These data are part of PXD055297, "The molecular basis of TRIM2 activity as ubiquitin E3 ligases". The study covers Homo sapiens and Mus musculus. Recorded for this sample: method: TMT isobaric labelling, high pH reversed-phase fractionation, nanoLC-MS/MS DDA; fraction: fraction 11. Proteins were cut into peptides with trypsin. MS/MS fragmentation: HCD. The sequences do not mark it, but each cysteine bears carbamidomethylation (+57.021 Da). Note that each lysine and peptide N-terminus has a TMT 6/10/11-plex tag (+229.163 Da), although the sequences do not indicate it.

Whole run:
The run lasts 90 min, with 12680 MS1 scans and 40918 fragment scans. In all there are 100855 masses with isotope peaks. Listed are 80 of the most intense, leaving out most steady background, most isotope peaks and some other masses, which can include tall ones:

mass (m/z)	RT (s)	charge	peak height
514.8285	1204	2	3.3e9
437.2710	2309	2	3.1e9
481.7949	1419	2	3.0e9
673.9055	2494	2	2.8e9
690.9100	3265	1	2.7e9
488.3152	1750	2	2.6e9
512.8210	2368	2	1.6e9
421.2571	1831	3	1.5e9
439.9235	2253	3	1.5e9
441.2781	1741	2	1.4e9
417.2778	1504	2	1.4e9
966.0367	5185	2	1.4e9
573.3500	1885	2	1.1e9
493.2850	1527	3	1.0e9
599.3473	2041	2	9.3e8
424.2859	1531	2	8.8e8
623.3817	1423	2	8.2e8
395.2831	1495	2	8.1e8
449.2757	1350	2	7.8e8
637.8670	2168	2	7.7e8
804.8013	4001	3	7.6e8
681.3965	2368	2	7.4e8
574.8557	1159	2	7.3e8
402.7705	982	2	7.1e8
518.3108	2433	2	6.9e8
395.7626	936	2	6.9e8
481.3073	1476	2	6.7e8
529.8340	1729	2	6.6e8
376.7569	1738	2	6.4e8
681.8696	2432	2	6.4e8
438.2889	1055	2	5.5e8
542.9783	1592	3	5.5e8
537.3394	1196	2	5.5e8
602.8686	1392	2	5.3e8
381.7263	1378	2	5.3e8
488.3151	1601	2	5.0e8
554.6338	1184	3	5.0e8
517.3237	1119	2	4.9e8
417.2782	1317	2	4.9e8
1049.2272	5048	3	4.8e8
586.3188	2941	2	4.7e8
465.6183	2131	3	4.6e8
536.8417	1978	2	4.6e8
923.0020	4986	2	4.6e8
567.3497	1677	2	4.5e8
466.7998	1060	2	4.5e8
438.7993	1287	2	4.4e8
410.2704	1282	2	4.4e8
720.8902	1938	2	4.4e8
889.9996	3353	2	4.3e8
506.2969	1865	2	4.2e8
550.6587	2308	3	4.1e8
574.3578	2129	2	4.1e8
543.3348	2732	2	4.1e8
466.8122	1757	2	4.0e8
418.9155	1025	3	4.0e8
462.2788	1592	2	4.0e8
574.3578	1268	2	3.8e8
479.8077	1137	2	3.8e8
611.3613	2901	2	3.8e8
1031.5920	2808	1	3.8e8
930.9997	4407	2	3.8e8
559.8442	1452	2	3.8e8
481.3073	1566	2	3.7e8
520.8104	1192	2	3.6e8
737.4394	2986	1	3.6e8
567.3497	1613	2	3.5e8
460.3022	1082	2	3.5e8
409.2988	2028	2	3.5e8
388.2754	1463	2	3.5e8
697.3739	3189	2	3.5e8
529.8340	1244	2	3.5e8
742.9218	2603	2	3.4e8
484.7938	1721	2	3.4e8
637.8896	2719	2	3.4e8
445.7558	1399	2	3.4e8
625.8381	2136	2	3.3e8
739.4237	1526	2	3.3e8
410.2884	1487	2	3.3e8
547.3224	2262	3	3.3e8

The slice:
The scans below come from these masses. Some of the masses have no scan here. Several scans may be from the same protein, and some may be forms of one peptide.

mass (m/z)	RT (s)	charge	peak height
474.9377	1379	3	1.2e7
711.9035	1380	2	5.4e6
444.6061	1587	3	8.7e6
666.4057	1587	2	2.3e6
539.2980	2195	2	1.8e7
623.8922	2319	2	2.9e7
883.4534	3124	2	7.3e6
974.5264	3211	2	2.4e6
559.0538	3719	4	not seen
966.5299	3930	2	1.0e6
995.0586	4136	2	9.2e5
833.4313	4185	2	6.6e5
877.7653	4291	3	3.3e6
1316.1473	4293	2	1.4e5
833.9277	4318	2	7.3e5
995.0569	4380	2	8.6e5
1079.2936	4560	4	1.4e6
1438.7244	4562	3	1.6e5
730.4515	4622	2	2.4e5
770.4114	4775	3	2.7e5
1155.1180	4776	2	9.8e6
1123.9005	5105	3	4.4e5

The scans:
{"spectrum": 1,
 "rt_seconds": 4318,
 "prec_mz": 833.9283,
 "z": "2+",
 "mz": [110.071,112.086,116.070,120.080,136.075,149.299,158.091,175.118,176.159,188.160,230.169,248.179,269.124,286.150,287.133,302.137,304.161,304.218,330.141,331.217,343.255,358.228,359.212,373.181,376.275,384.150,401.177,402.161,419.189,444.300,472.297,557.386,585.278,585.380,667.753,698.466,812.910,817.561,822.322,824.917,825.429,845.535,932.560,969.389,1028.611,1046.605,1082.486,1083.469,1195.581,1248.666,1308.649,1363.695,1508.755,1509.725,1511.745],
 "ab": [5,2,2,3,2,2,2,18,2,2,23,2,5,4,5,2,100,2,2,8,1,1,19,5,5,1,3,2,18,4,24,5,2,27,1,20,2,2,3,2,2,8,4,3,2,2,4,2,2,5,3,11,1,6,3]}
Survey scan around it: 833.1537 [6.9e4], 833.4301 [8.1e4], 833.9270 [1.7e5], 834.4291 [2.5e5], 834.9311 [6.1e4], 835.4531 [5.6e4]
Peak labels: y1 +R = 175.118, y2 +E = 304.161, y3 +N(deam) = 419.189, y7 = 822.322, y8 +F = 969.389, y9 +L = 1082.486, y11 +LI = 1308.649, b1 +E = 359.212, b2 +L = 472.297, b3 +I = 585.380, b4 +L = 698.466, b5 +F = 845.535, b6 +S = 932.560, b7 +N = 1046.605, b9 +SD = 1248.666, b10 +N(deam) = 1363.695, y1-NH3 = 158.091, y2-H2O = 286.150, y2-NH3 = 287.133, y3-H2O = 401.177, y3-NH3 = 402.161, a1 = 331.217, a2 = 444.300, a3 = 557.386, p-H2O^2+ = 824.917, immonium R-NH3 = 112.086, immonium F = 120.080, cleaved tag = 230.169
Ranked matches:
* ELILFSNSDN(deam)ER (prob. 99%)
Protein: DNA topoisomerase 2-beta (Top2b, Q64511) (or a close relative)

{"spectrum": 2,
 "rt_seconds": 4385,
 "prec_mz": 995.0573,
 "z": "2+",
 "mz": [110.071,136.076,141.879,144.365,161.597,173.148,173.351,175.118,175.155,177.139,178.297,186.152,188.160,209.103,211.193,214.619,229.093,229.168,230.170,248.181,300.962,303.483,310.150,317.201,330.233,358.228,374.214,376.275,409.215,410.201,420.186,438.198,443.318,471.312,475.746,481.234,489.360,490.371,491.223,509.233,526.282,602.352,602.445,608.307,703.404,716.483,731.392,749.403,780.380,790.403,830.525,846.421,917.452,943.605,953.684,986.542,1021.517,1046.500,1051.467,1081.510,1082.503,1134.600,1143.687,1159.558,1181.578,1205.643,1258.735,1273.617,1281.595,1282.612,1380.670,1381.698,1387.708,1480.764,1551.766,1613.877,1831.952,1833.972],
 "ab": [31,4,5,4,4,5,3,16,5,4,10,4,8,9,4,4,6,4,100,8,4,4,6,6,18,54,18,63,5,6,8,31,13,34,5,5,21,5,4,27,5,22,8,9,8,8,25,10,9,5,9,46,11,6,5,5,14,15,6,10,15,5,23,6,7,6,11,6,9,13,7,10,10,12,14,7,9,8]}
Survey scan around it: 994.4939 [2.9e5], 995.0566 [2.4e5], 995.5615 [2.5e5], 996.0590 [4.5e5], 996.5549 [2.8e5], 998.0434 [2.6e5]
Peak labels: y1 +K = 376.275, y2 +I = 489.360, y3 +I = 602.445, y4 +N = 716.483, y5 +N = 830.525, y6 +I = 943.605, y8 +AE = 1143.687, y9 +N(deam) = 1258.735, b1 +Q = 358.228, b2 +I = 471.312, b3 +M = 602.352, b4 +E = 731.392, b5 +N(deam) = 846.421, b6 +A = 917.452, b7 +E = 1046.500, b9 +IN = 1273.617, y12-H2O = 1613.877, a1 = 330.233, a2 = 443.318, a4 = 703.404, p-NH3^2+ = 986.542, internal NN = 229.093, cleaved tag = 230.170
Ranked matches:
* QIMEN(deam)AEINNIIK (prob. 99%)
Protein: DNA topoisomerase 2-beta (Top2b, Q64511) (or a close relative)

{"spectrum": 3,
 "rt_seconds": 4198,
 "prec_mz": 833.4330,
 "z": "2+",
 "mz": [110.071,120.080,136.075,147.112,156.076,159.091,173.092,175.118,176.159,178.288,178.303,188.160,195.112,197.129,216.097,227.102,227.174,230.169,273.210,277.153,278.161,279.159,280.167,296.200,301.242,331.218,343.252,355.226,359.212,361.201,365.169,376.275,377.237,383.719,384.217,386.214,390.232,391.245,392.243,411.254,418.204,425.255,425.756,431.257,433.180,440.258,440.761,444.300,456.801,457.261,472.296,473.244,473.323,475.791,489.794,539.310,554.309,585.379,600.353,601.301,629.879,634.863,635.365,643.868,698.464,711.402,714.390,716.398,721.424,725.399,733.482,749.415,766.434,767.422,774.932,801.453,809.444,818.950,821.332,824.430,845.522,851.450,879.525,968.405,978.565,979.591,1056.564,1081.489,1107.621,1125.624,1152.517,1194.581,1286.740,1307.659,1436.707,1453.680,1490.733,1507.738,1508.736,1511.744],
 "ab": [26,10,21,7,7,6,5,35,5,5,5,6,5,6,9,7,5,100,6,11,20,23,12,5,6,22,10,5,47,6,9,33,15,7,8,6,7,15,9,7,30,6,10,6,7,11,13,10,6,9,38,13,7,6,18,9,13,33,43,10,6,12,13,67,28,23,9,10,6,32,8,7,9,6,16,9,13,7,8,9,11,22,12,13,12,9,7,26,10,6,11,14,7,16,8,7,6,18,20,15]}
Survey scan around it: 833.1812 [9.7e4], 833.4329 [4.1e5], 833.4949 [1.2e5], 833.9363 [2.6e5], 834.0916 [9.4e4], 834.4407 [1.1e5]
Against scan 1, this peptide measures about 0.99 Da lighter. The peaks in common include that scan's b1, b2, b3, b4 and y1. Moved by the same mass: that scan's y3 to 418.204, y7 to 821.332, y8 to 968.405, y9 to 1081.489, y11 to 1307.659.
Peak labels: y1 +R = 175.118, y3 +NE = 418.204, y7 = 821.332, y8 +F = 968.405, y9 +L = 1081.489, y10 +I = 1194.581, y11 +L = 1307.659, b1 +E = 359.212, b2 +L = 472.296, b3 +I = 585.379, b4 +L = 698.464, a1 = 331.218, a2 = 444.300, p-H2O^2+ = 824.430, immonium F = 120.080, cleaved tag = 230.169
Ranked matches:
* ELILFSNSDNER (prob. 99%)
Protein: DNA topoisomerase 2-beta (Top2b, Q64511) (or a close relative)
Another precursor seems to contribute: VKPEATDSYVSQLTAEADDHLQSPNR (4+, m/z 833.18): y3 = 386.214, y4 = 473.244, y5 = 601.301, y6 = 714.390, y7 = 851.450, b8 = 1286.740

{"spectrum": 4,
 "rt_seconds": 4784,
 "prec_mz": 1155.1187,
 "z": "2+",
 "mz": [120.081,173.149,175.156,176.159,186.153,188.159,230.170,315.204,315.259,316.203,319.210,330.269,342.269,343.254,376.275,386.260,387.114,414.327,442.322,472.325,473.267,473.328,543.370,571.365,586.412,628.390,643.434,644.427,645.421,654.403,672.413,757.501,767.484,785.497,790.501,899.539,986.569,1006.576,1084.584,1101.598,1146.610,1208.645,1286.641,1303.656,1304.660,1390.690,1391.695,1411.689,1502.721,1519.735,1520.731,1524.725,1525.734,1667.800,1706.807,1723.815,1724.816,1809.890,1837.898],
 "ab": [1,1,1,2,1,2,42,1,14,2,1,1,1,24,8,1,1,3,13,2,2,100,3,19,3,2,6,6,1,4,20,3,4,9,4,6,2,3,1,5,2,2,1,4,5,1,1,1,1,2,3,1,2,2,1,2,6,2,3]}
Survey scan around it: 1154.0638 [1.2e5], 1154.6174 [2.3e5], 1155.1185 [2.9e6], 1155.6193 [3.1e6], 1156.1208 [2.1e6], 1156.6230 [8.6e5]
Peak labels: y1 +K = 376.275, y2 +P = 473.328, y3 +I = 586.412, y4 +G = 643.434, y5 +F = 790.501, y7 +SE = 1006.576, y9 +SD = 1208.645, y12 +NSD = 1524.725, b1 +I = 343.254, b2 +V = 442.322, b3 +E = 571.365, b4 +T = 672.413, b5 +I = 785.497, b6 +N = 899.539, b7 +S = 986.569, b8 +D = 1101.598, b10 +SD = 1303.656, b11 +S = 1390.690, b12 +E = 1519.735, b14 +FG = 1723.815, b4-H2O = 654.403, b5-H2O = 767.484, b10-NH3 = 1286.641, b14-NH3 = 1706.807, a1 = 315.259, a2 = 414.327, a3 = 543.370, a5 = 757.501, p-NH3^2+ = 1146.610, immonium F = 120.081, cleaved tag = 230.170, b10 M+1 = 1304.660, b11 M+1 = 1391.695, b12 M+1 = 1520.731
Ranked matches:
* IVETINSDSDSEFGIPK (prob. 99%)
Protein: DNA topoisomerase 2-beta (Top2b, Q64511)

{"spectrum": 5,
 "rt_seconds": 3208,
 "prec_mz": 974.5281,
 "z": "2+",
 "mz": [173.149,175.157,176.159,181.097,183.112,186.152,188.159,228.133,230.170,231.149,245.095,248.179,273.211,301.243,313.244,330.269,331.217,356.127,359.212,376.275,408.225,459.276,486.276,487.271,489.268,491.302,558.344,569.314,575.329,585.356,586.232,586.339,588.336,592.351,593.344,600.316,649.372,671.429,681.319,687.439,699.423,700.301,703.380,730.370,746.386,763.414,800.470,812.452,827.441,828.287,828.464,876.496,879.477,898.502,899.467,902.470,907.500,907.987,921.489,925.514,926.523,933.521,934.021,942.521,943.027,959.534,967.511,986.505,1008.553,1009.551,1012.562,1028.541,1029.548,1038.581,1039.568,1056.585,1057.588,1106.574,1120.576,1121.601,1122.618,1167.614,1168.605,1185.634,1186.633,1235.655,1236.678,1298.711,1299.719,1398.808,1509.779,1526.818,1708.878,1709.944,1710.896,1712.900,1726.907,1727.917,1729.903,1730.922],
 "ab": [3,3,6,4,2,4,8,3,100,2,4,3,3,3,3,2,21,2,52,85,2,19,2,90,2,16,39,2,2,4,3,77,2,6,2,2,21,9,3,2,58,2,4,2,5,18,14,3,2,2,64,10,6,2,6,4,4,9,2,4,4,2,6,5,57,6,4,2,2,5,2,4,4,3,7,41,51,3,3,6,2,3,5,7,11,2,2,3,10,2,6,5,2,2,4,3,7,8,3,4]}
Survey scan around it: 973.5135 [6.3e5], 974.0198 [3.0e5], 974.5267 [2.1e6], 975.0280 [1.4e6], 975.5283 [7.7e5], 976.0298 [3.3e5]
Peak labels: y1 +K = 376.275, y2 +D = 491.302, y3 +T = 592.351, y4 +G = 649.372, y5 +N = 763.414, y6 +L = 876.496, y8 +PM(ox) = 1120.576, b1 +E = 359.212, b2 +Q = 487.271, b3 +V = 586.339, b4 +L = 699.423, b5 +E = 828.464, b6 +P = 925.514, b8 +M(ox)L = 1185.634, y3-NH3 = 575.329, y5-NH3 = 746.386, y7-CH4SO = 959.534, y8-CH4SO = 1056.585, y10-CH4SO = 1298.711, b3-NH3 = 569.314, b6-H2O = 907.500, b7-CH4SO = 1008.553, b8-NH3 = 1168.605, a1 = 331.217, a2 = 459.276, a3 = 558.344, a4 = 671.429, a5 = 800.470, p-CH4SO^2+ = 942.521, internal QV = 228.133, internal PM(ox) = 245.095, cleaved tag = 230.170, b6 M+1 = 926.523, y8-CH4SO M+1 = 1057.588
Ranked matches:
* EQVLEPM(ox)LNGTDK (prob. 99%)
Protein: DNA topoisomerase 2-beta (Top2b, Q64511)

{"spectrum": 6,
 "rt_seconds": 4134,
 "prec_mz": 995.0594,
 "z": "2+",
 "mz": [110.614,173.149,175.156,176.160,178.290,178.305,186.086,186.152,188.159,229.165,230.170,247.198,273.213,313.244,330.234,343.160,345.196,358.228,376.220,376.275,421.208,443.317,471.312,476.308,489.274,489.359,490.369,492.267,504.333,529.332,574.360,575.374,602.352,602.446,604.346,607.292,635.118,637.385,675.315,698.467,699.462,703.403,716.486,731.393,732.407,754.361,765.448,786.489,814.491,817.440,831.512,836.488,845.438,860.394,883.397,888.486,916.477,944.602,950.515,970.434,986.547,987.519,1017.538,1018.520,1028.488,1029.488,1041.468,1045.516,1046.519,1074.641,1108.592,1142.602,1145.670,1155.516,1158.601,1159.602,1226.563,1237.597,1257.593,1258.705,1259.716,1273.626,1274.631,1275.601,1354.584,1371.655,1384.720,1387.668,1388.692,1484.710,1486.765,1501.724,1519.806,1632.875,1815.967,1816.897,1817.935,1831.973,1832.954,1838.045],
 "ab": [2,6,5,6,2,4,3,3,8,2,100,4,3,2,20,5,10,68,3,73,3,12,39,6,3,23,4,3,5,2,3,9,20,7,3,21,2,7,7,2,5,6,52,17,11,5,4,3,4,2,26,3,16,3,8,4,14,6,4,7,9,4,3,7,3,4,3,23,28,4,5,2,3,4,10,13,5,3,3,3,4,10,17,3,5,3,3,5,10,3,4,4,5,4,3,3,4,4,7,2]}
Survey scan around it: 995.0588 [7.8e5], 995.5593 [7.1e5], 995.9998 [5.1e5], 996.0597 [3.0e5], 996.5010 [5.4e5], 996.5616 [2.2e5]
Same precursor as scan 2, but 4 min earlier. A modification may sit on another residue here, which would move the fragments between the two sites. Recurring here: scan 2's b2, b3, b4, b9, y1, y2, y3 and y4.
Peak labels: y1 +K = 376.275, y2 +I = 489.359, y3 +I = 602.446, y4 +N = 716.486, y5 +N(deam) = 831.512, y6 +I = 944.602, b1 +Q = 358.228, b2 +I = 471.312, b3 +M = 602.352, b4 +E = 731.393, b5 +N = 845.438, b6 +A = 916.477, b7 +E = 1045.516, b8 +I = 1158.601, b9 +N(deam) = 1273.626, b10 +N = 1387.668, y4-NH3 = 699.462, y5-NH3 = 814.491, b7-NH3 = 1028.488, a1 = 330.234, a2 = 443.317, a3 = 574.360, a4 = 703.403, a5 = 817.440, p-NH3^2+ = 986.547, internal NA = 186.086, internal IN(deam)N = 343.160, cleaved tag = 230.170, b7 M+1 = 1046.519, b8 M+1 = 1159.602
Ranked matches:
* QIMENAEIN(deam)NIIK (prob. 99%)
Protein: DNA topoisomerase 2-beta (Top2b, Q64511) (or a close relative)

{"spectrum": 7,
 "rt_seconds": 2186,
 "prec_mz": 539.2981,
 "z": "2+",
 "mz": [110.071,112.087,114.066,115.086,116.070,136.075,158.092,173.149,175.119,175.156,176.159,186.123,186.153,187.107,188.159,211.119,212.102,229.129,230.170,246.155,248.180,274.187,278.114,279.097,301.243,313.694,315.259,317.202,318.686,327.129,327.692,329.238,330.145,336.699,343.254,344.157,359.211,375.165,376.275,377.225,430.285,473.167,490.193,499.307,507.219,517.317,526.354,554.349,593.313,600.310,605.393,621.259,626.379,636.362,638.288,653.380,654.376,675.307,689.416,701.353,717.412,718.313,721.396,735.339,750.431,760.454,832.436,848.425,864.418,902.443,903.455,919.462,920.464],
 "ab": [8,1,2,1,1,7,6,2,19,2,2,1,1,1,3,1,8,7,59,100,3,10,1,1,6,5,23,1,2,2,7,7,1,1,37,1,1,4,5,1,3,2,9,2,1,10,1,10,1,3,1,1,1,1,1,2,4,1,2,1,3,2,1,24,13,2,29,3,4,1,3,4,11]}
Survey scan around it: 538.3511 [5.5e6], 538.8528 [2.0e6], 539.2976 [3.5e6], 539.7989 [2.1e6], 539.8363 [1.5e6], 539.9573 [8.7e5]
Peak labels: y1 +R = 175.119, y2 +A = 246.155, y5 +NYD = 638.288, y6 +P = 735.339, b1 +L = 343.254, b3 +PN = 554.349, b4 +Y = 717.412, b5 +D = 832.436, y1-NH3 = 158.092, y2-NH3 = 229.129, y3-NH3 = 344.157, y4-NH3 = 507.219, y5-NH3 = 621.259, y6-NH3 = 718.313, a1 = 315.259, a3 = 526.354, a4 = 689.416, internal PN = 212.102, internal NY = 278.114, internal YD = 279.097, internal PNY = 375.165, internal PNYD = 490.193, immonium R-NH3 = 112.087, immonium Y = 136.075, cleaved tag = 230.170
Ranked matches:
* LPNYDAR (prob. 99%)
Protein: DNA topoisomerase 2-beta (Top2b, Q64511)

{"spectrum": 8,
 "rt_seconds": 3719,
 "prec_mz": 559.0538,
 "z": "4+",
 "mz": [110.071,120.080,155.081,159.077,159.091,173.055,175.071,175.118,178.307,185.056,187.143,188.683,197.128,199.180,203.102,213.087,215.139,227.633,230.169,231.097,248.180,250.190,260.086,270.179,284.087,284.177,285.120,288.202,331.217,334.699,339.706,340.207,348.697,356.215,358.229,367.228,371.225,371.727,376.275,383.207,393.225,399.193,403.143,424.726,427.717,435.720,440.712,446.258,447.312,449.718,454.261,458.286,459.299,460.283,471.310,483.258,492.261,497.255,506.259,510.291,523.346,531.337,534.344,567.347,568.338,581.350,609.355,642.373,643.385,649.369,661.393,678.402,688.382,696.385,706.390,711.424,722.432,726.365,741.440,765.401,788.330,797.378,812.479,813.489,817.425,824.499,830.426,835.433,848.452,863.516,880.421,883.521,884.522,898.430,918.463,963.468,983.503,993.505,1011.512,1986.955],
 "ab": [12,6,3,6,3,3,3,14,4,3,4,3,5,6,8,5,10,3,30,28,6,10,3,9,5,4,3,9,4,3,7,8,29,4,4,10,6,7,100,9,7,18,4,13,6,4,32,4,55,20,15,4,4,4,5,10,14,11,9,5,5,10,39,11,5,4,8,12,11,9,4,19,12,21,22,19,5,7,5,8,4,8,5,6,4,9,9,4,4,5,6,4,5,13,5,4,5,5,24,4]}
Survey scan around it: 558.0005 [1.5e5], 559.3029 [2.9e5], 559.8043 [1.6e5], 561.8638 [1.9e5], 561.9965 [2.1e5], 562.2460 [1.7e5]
Peak labels: y1 +K = 376.275, y2 +A = 447.312, y3 +S = 534.344, y4 +D = 649.369, y5 +G = 706.390, y6 +E = 835.433, b1 +H = 367.228, b2 +S = 454.261, b2^2+ = 227.633, b3 +L = 567.347, b3^2+ = 284.177, b4 +E = 696.385, b4^2+ = 348.697, y5-H2O = 688.382, y6-H2O = 817.425, y7-H2O = 918.463, internal GDS = 260.086, internal TEGD = 403.143, immonium H = 110.071, cleaved tag = 230.169
Ranked matches:
* HSLECTLILTEGDSAK at M+1 (prob. 99%)
Protein: DNA topoisomerase 2-beta (Top2b, Q64511)

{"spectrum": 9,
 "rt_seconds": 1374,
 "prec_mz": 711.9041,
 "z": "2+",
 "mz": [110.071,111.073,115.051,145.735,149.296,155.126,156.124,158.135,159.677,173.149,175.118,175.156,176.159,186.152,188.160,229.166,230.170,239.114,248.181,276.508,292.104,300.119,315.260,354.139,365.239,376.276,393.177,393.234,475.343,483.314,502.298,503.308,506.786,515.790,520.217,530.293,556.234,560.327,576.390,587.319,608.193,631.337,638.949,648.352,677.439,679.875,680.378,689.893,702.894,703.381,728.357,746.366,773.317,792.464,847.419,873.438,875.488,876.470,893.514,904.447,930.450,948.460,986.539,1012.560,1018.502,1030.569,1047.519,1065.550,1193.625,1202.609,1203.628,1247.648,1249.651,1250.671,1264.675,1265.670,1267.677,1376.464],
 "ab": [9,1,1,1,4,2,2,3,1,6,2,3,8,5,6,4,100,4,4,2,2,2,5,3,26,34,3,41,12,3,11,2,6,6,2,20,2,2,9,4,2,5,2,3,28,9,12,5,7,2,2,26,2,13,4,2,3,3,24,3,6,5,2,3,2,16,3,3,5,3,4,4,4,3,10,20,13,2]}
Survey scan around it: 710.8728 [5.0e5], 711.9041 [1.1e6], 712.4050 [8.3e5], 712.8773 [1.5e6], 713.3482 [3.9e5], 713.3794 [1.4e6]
Peak labels: y1 +K = 376.276, y2 +V = 475.343, y3 +T = 576.390, y4 +T = 677.439, y5 +D = 792.464, y6 +T = 893.514, y7 +H = 1030.569, y7^2+ = 515.790, b1 +Y = 393.234, b2 +H = 530.293, b3 +T = 631.337, b4 +D = 746.366, b5 +T = 847.419, b6 +T = 948.460, y7-H2O = 1012.560, y7-H2O^2+ = 506.786, b4-H2O = 728.357, b6-H2O = 930.450, a1 = 365.239, a2 = 502.298, p-H2O^2+ = 702.894, internal HT = 239.114, internal HTD = 354.139, immonium H = 110.071, cleaved tag = 230.170, immonium H M+1 = 111.073
Ranked matches:
* YHTDTTVK (prob. 99%)
Protein: DNA topoisomerase 2-beta (Top2b, Q64511) (or a close relative)

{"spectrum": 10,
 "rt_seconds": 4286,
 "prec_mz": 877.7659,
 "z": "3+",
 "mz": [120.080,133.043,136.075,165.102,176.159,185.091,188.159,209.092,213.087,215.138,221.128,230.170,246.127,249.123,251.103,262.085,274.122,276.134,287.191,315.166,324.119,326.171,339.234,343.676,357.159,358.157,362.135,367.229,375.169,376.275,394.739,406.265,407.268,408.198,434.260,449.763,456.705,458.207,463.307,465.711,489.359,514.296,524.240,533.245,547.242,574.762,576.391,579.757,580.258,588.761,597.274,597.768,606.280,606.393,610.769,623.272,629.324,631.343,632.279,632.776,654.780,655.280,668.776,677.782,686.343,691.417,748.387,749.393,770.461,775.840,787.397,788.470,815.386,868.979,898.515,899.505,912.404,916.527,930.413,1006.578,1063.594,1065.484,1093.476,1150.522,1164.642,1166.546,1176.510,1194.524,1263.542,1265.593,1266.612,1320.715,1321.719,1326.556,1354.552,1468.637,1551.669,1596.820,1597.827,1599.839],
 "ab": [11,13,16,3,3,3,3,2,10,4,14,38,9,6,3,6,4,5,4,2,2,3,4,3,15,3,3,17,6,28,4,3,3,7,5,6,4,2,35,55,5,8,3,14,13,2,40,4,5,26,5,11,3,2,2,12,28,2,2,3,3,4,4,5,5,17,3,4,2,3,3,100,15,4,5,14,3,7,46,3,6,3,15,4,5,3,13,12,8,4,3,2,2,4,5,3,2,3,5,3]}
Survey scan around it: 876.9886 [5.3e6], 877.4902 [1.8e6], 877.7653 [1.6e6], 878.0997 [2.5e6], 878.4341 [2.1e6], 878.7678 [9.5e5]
Peak labels: y1 +K = 376.275, y2 +S = 463.307, y3 +L = 576.391, y4 +D = 691.417, y5 +P = 788.470, y5^2+ = 394.739, y6 +Q = 916.527, y7 +F = 1063.594, y8 +T = 1164.642, b1 +H = 367.229, b2 +F = 514.296, b3 +D = 629.324, b3^2+ = 315.166, b4 +G = 686.343, b4^2+ = 343.676, b5 +E = 815.386, b5^2+ = 408.198, b6 +D = 930.413, b6^2+ = 465.711, b7 +Y = 1093.476, b7^2+ = 547.242, b8 +T = 1194.524, b8^2+ = 597.768, b9 +C = 1354.552, b9^2+ = 677.782, y5-H2O = 770.461, y6-H2O = 898.515, y6-NH3 = 899.505, y6-H2O^2+ = 449.763, b6-H2O = 912.404, b6-H2O^2+ = 456.705, b8-H2O = 1176.510, b8-H2O^2+ = 588.761, b9-H2O^2+ = 668.776, b11-H2O^2+ = 775.840, a1 = 339.234, a5 = 787.397, a7 = 1065.484, a9 = 1326.556, internal PD-CO = 185.091, internal PD = 213.087, internal IT = 215.138, internal TF-CO = 221.128, internal CI-CO = 246.127, internal TF = 249.123, internal TC = 262.085, internal CI = 274.122, internal FQ = 276.134, internal PDL = 326.171, internal TCI-H2O = 357.159, internal TCI = 375.169, immonium F = 120.080, immonium C(cam) = 133.043, immonium Y = 136.075, cleaved tag = 230.170
Ranked matches:
* HFDGEDYTCITFQPDLSK (prob. 99%)
Protein: DNA topoisomerase 2-beta (Top2b, Q64511)

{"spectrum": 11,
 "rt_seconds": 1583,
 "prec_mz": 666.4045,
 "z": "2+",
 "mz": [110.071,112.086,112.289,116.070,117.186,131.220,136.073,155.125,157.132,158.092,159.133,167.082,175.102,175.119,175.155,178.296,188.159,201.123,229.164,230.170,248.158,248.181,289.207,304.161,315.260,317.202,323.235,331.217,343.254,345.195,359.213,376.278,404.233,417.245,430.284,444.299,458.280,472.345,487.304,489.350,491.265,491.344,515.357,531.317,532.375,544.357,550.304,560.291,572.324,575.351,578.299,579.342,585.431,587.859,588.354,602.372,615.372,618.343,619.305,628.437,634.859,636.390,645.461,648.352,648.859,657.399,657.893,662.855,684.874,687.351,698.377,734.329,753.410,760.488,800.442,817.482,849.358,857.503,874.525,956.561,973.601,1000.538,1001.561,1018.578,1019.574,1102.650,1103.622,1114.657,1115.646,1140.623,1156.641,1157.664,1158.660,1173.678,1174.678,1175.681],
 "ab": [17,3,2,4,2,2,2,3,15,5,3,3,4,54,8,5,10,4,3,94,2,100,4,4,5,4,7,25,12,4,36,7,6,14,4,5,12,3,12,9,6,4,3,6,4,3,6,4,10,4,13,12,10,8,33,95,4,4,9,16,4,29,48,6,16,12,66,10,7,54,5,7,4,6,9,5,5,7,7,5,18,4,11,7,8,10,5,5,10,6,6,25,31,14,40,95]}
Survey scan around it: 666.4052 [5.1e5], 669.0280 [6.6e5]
Peak labels: y1 +R = 175.119, y2 +K = 532.375, y3 +L = 645.461, y4 +D = 760.488, y5 +N = 874.525, y6 +V = 973.601, y6^2+ = 487.304, b1 +E = 359.213, b2 +V = 458.280, b3 +N = 572.324, b4 +D = 687.351, b5 +L = 800.442, b6^2+ +K = 579.342, y1-NH3 = 158.092, y2-NH3 = 515.357, y3-NH3 = 628.437, y5-NH3 = 857.503, y6-NH3 = 956.561, a1 = 331.217, a2 = 430.284, p-H2O^2+ = 657.399, p-NH3^2+ = 657.893, immonium R-NH3 = 112.086, cleaved tag = 230.170
Ranked matches:
* EVNDLKR (prob. 98%)
Protein: DNA topoisomerase 2-beta (Top2b, Q64511)

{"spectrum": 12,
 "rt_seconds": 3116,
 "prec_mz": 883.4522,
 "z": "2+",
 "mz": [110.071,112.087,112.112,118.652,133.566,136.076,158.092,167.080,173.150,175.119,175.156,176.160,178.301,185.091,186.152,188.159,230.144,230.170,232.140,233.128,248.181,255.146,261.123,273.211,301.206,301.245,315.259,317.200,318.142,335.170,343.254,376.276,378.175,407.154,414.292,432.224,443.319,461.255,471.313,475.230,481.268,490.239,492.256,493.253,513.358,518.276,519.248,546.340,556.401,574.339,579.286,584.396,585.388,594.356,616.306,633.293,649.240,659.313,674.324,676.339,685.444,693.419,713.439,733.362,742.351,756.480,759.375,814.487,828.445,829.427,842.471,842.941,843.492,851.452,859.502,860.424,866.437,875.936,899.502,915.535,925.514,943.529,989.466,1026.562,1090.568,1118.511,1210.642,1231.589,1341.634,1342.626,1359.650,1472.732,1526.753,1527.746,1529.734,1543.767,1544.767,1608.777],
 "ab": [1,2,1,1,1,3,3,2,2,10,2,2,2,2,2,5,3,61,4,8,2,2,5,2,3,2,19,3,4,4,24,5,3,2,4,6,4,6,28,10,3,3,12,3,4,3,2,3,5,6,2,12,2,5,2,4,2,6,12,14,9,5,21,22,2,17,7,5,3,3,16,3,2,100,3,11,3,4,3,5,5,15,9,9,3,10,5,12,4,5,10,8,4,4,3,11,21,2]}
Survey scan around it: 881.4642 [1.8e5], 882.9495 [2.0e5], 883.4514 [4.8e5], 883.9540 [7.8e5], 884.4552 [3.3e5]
Peak labels: y1 +R = 175.119, y2 +G = 232.140, y4 +PY = 492.256, y5 +S = 579.286, y6 +P = 676.339, b1 +L = 343.254, b2 +Q = 471.313, b3 +L = 584.396, b4 +E = 713.439, b6 +ET = 943.529, b7 +M(ox) = 1090.568, y1-NH3 = 158.092, y3-NH3 = 378.175, y4-NH3 = 475.230, y6-NH3 = 659.313, y7-CH4SO = 759.375, y8-CH4SO = 860.424, y9-CH4SO = 989.466, y10-CH4SO = 1118.511, y11-CH4SO = 1231.589, y12-CH4SO = 1359.650, b6-H2O = 925.514, b7-CH4SO = 1026.562, a1 = 315.259, a2 = 443.319, a3 = 556.401, a4 = 685.444, a6 = 915.535, p-CH4SO^2+ = 851.452, internal PYG = 318.142, immonium R-NH3 = 112.087, immonium Y = 136.076, cleaved tag = 230.170
Ranked matches:
* LQLEETM(ox)PSPYGR (prob. 99%)
Protein: DNA topoisomerase 2-beta (Top2b, Q64511)

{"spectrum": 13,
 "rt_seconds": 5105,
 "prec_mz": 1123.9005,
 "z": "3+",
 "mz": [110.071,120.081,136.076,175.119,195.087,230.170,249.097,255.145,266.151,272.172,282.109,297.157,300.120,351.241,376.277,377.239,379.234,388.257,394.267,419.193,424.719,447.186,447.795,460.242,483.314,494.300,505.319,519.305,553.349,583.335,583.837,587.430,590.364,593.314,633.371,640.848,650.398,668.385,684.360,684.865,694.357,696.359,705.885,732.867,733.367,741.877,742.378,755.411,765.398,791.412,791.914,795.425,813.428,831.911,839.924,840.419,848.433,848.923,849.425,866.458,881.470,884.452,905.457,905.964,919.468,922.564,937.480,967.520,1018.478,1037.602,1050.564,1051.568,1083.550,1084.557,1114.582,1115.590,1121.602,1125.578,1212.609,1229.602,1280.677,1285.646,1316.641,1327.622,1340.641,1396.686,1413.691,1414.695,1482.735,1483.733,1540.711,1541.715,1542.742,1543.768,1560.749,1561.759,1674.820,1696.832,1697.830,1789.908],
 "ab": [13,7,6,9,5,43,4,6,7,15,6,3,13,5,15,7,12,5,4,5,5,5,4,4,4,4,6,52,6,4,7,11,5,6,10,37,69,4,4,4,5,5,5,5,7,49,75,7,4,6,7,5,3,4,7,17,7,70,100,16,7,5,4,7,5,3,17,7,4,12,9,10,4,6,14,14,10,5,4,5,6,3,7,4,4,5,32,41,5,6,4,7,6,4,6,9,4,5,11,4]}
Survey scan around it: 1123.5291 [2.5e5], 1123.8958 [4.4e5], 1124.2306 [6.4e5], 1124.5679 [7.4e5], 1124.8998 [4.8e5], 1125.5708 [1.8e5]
Peak labels: y1 +R = 175.119, y2 +P = 272.172, y5 +PAL = 553.349, y6 +P = 650.398, y8 +SE = 866.458, y9 +T = 967.520, y10 +F = 1114.582, y11 +D = 1229.602, y12 +S = 1316.641, y13 +P = 1413.691, y14 +F = 1560.749, b1 +K = 587.430, b3^2+ +TS = 388.257, b4 +F = 922.564, b5 +D = 1037.602, b5^2+ = 519.305, b6^2+ +Q = 583.335, b7 +D = 1280.677, b7^2+ = 640.848, b8^2+ +S = 684.360, b9 +D = 1482.735, b9^2+ = 741.877, b10^2+ +V = 791.412, b11 +D = 1696.832, b11^2+ = 848.923, b12^2+ +I = 905.457, y2-NH3 = 255.145, y6-NH3 = 633.371, y11-NH3 = 1212.609, y13-NH3 = 1396.686, y14-H2O = 1542.742, y14-NH3 = 1543.768, b9-H2O^2+ = 732.867, b9-NH3^2+ = 733.367, b11-H2O^2+ = 839.924, b11-NH3^2+ = 840.419, internal PPA = 266.151, internal PSD-H2O = 282.109, internal PSD = 300.120, internal PPAL = 379.234, internal FPSD = 447.186, immonium F = 120.081, cleaved tag = 230.170, b8^2+ M+1 = 684.865, b9^2+ M+1 = 742.378, b10^2+ M+1 = 791.914, b11^2+ M+1 = 849.425, b12^2+ M+1 = 905.964, y10 M+1 = 1115.590, y13 M+1 = 1414.695, b9 M+1 = 1483.733, y14 M+1 = 1561.759
Ranked matches:
* KTSFDQDSDVDIFPSDFTSEPPALPR (prob. 99%)
Protein: DNA topoisomerase 2-beta (Top2b, Q64511)

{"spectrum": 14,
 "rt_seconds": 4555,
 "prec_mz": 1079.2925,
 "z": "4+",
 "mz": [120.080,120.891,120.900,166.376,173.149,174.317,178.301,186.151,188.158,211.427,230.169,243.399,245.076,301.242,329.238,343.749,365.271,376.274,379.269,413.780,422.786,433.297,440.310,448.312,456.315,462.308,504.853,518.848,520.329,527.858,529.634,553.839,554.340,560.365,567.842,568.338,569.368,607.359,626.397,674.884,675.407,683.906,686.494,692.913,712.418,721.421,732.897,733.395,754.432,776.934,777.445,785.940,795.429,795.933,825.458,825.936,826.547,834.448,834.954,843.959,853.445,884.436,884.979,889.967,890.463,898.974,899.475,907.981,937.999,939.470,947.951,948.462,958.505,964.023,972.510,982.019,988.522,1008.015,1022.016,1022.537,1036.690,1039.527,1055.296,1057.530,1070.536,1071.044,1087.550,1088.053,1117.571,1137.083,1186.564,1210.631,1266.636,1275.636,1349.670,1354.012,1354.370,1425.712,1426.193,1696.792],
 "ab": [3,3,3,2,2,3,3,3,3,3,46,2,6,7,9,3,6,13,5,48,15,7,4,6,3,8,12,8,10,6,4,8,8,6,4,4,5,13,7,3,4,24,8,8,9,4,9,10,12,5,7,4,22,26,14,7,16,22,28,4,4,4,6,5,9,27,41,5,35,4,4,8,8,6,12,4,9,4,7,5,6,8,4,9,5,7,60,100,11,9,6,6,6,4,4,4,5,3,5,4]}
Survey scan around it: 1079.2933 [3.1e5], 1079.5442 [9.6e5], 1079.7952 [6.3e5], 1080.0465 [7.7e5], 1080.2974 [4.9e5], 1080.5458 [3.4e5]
Peak labels: y1 +K = 376.274, y2 +G = 433.297, y3 +S = 520.329, y4 +S = 607.359, y5 +F = 754.432, y6 +A = 825.458, y7 +Y = 988.522, y8 +E = 1117.571, y10^2+ +KD = 795.429, y13^2+ +GLD = 937.999, y16^2+ +PSD = 1087.550, y17^2+ +V = 1137.083, y18^2+ +F = 1210.631, y22^2+ = 1425.712, y28^3+ = 1186.564, b1 +V = 329.238, b2 +K = 686.494, b2^2+ = 343.749, b3^2+ +A = 379.269, b6^2+ +S(ph)PI = 567.842, b9^2+ +TND = 732.897, b11^2+ +GE = 825.936, b13^2+ +DE = 947.951, b15^2+ +FV = 1071.044, y19-NH3^2+ = 1266.636, b4-H3PO4 = 826.547, b4-H3PO4^2+ = 413.780, b5-H3PO4^2+ = 462.308, b6-H3PO4 = 1036.690, b6-H3PO4^2+ = 518.848, b7-H3PO4^2+ = 569.368, b8-H3PO4^2+ = 626.397, b9-H3PO4^2+ = 683.906, b10-H3PO4^2+ = 712.418, b11-H3PO4^2+ = 776.934, b12-H3PO4^2+ = 834.448, b13-H3PO4^2+ = 898.974, b14-H3PO4^2+ = 972.510, a1 = 301.242, internal ED = 245.076, immonium F = 120.080, cleaved tag = 230.169, b9^2+ M+1 = 733.395, y10^2+ M+1 = 795.933, b12-H3PO4^2+ M+1 = 834.954, b13-H3PO4^2+ M+1 = 899.475, y16^2+ M+1 = 1088.053
Ranked matches:
* VKAS(ph)PITNDGEDEFVPSDGLDKDEYAFSSGK (prob. 99%)
Protein: DNA topoisomerase 2-beta (Top2b, Q64511)

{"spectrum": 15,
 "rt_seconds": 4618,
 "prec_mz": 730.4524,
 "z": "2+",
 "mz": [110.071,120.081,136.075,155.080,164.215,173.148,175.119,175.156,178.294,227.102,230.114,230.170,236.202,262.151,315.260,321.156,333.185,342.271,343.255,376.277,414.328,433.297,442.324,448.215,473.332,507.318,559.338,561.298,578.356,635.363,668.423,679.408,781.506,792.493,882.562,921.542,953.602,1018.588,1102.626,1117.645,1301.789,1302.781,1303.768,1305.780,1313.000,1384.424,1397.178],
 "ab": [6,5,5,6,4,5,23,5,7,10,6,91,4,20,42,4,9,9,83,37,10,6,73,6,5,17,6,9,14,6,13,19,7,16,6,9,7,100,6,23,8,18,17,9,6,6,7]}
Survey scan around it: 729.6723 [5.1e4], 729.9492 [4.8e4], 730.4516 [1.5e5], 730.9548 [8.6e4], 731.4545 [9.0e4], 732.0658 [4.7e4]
Peak labels: y1 +K = 376.277, y2 +M = 507.318, y3 +A = 578.356, y4 +T = 679.408, y5 +I = 792.493, y6 +E = 921.542, y7 +P = 1018.588, y8 +V = 1117.645, y8^2+ = 559.338, b1 +I = 343.255, b2 +V = 442.324, b4 +PE = 668.423, b5 +I = 781.506, b6 +T = 882.562, b7 +A = 953.602, a1 = 315.260, a2 = 414.328, cleaved tag = 230.170
Ranked matches:
* IVPEITAMK (prob. 99%)
Protein: DNA topoisomerase 2-beta (Top2b, Q64511)

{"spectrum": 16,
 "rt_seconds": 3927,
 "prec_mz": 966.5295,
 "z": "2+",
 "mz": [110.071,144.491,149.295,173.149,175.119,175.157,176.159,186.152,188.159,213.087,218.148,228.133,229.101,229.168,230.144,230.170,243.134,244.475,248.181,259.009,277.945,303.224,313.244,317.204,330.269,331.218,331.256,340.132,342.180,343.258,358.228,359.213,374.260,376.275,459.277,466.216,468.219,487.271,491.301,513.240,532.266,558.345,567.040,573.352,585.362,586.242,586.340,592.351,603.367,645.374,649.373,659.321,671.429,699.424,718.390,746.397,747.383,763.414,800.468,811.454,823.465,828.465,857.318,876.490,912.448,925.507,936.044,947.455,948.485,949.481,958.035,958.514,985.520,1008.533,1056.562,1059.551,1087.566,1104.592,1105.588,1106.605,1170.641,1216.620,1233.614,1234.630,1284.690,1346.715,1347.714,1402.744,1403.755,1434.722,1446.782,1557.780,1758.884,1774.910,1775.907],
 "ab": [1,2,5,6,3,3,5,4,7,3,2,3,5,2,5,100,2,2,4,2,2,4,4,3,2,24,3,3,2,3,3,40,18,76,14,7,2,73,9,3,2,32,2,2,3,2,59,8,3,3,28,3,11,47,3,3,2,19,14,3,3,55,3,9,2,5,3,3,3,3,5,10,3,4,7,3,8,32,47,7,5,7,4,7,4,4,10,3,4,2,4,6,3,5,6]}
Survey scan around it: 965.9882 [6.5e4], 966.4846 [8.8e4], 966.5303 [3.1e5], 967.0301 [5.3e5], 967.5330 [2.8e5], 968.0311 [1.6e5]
Against scan 5, the neutral mass is about 16.00 Da lighter. Shared peaks include that scan's b3, b4, b5, y1, y2, y3, y4 and y5. Shifted by that mass: scan 5's y8 to 1104.592.
Peak labels: y1 +K = 376.275, y2 +D = 491.301, y3 +T = 592.351, y4 +G = 649.373, y5 +N = 763.414, y8 +PML = 1104.592, y10 +LE = 1346.715, b1 +E = 359.213, b2 +Q = 487.271, b3 +V = 586.340, b4 +L = 699.424, b5 +E = 828.465, b7 +PM = 1056.562, y8-NH3 = 1087.566, a1 = 331.218, a2 = 459.277, a3 = 558.345, a4 = 671.429, a5 = 800.468, internal QV = 228.133, internal PM = 229.101, internal LE = 243.134, cleaved tag = 230.170
Ranked matches:
* EQVLEPMLNGTDK (prob. 99%)
Protein: DNA topoisomerase 2-beta (Top2b, Q64511)

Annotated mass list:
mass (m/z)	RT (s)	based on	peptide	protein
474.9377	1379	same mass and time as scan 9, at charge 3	YHTDTTVK	Top2b (or a close relative)
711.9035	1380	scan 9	YHTDTTVK	Top2b (or a close relative)
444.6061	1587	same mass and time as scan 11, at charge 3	EVNDLKR	Top2b
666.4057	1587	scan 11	EVNDLKR	Top2b
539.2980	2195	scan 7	LPNYDAR	Top2b
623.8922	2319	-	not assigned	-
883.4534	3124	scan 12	LQLEETM(ox)PSPYGR	Top2b
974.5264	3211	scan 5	EQVLEPM(ox)LNGTDK	Top2b
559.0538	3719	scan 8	HSLECTLILTEGDSAK at M+1	Top2b
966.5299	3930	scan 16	EQVLEPMLNGTDK	Top2b
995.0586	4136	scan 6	QIMENAEIN(deam)NIIK	Top2b (or a close relative)
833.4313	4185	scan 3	ELILFSNSDNER	Top2b (or a close relative)
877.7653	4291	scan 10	HFDGEDYTCITFQPDLSK	Top2b
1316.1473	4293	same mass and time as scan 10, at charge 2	HFDGEDYTCITFQPDLSK	Top2b
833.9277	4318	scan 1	ELILFSNSDN(deam)ER	Top2b (or a close relative)
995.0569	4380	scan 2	QIMEN(deam)AEINNIIK	Top2b (or a close relative)
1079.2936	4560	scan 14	VKAS(ph)PITNDGEDEFVPSDGLDKDEYAFSSGK	Top2b
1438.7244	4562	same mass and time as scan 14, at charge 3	VKAS(ph)PITNDGEDEFVPSDGLDKDEYAFSSGK	Top2b
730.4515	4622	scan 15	IVPEITAMK	Top2b
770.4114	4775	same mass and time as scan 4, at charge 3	IVETINSDSDSEFGIPK	Top2b
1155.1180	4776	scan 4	IVETINSDSDSEFGIPK	Top2b
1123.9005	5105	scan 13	KTSFDQDSDVDIFPSDFTSEPPALPR	Top2b

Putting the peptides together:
- Scans 1, 2, 3, 4, 5, 6, 7, 8, 9, 10, 11, 12, 13, 14, 15 and 16: 13 peptides of DNA topoisomerase 2-beta (Top2b, Q64511). These scans cover residues 217-234, 460-475, 509-521, 711-722, 873-879, 946-958, 969-976, 1160-1166, 1216-1228, 1230-1238, 1384-1414, 1503-1519 and 1561-1586 of its 1612 residues. 3 of the peptides could also come from a close relative.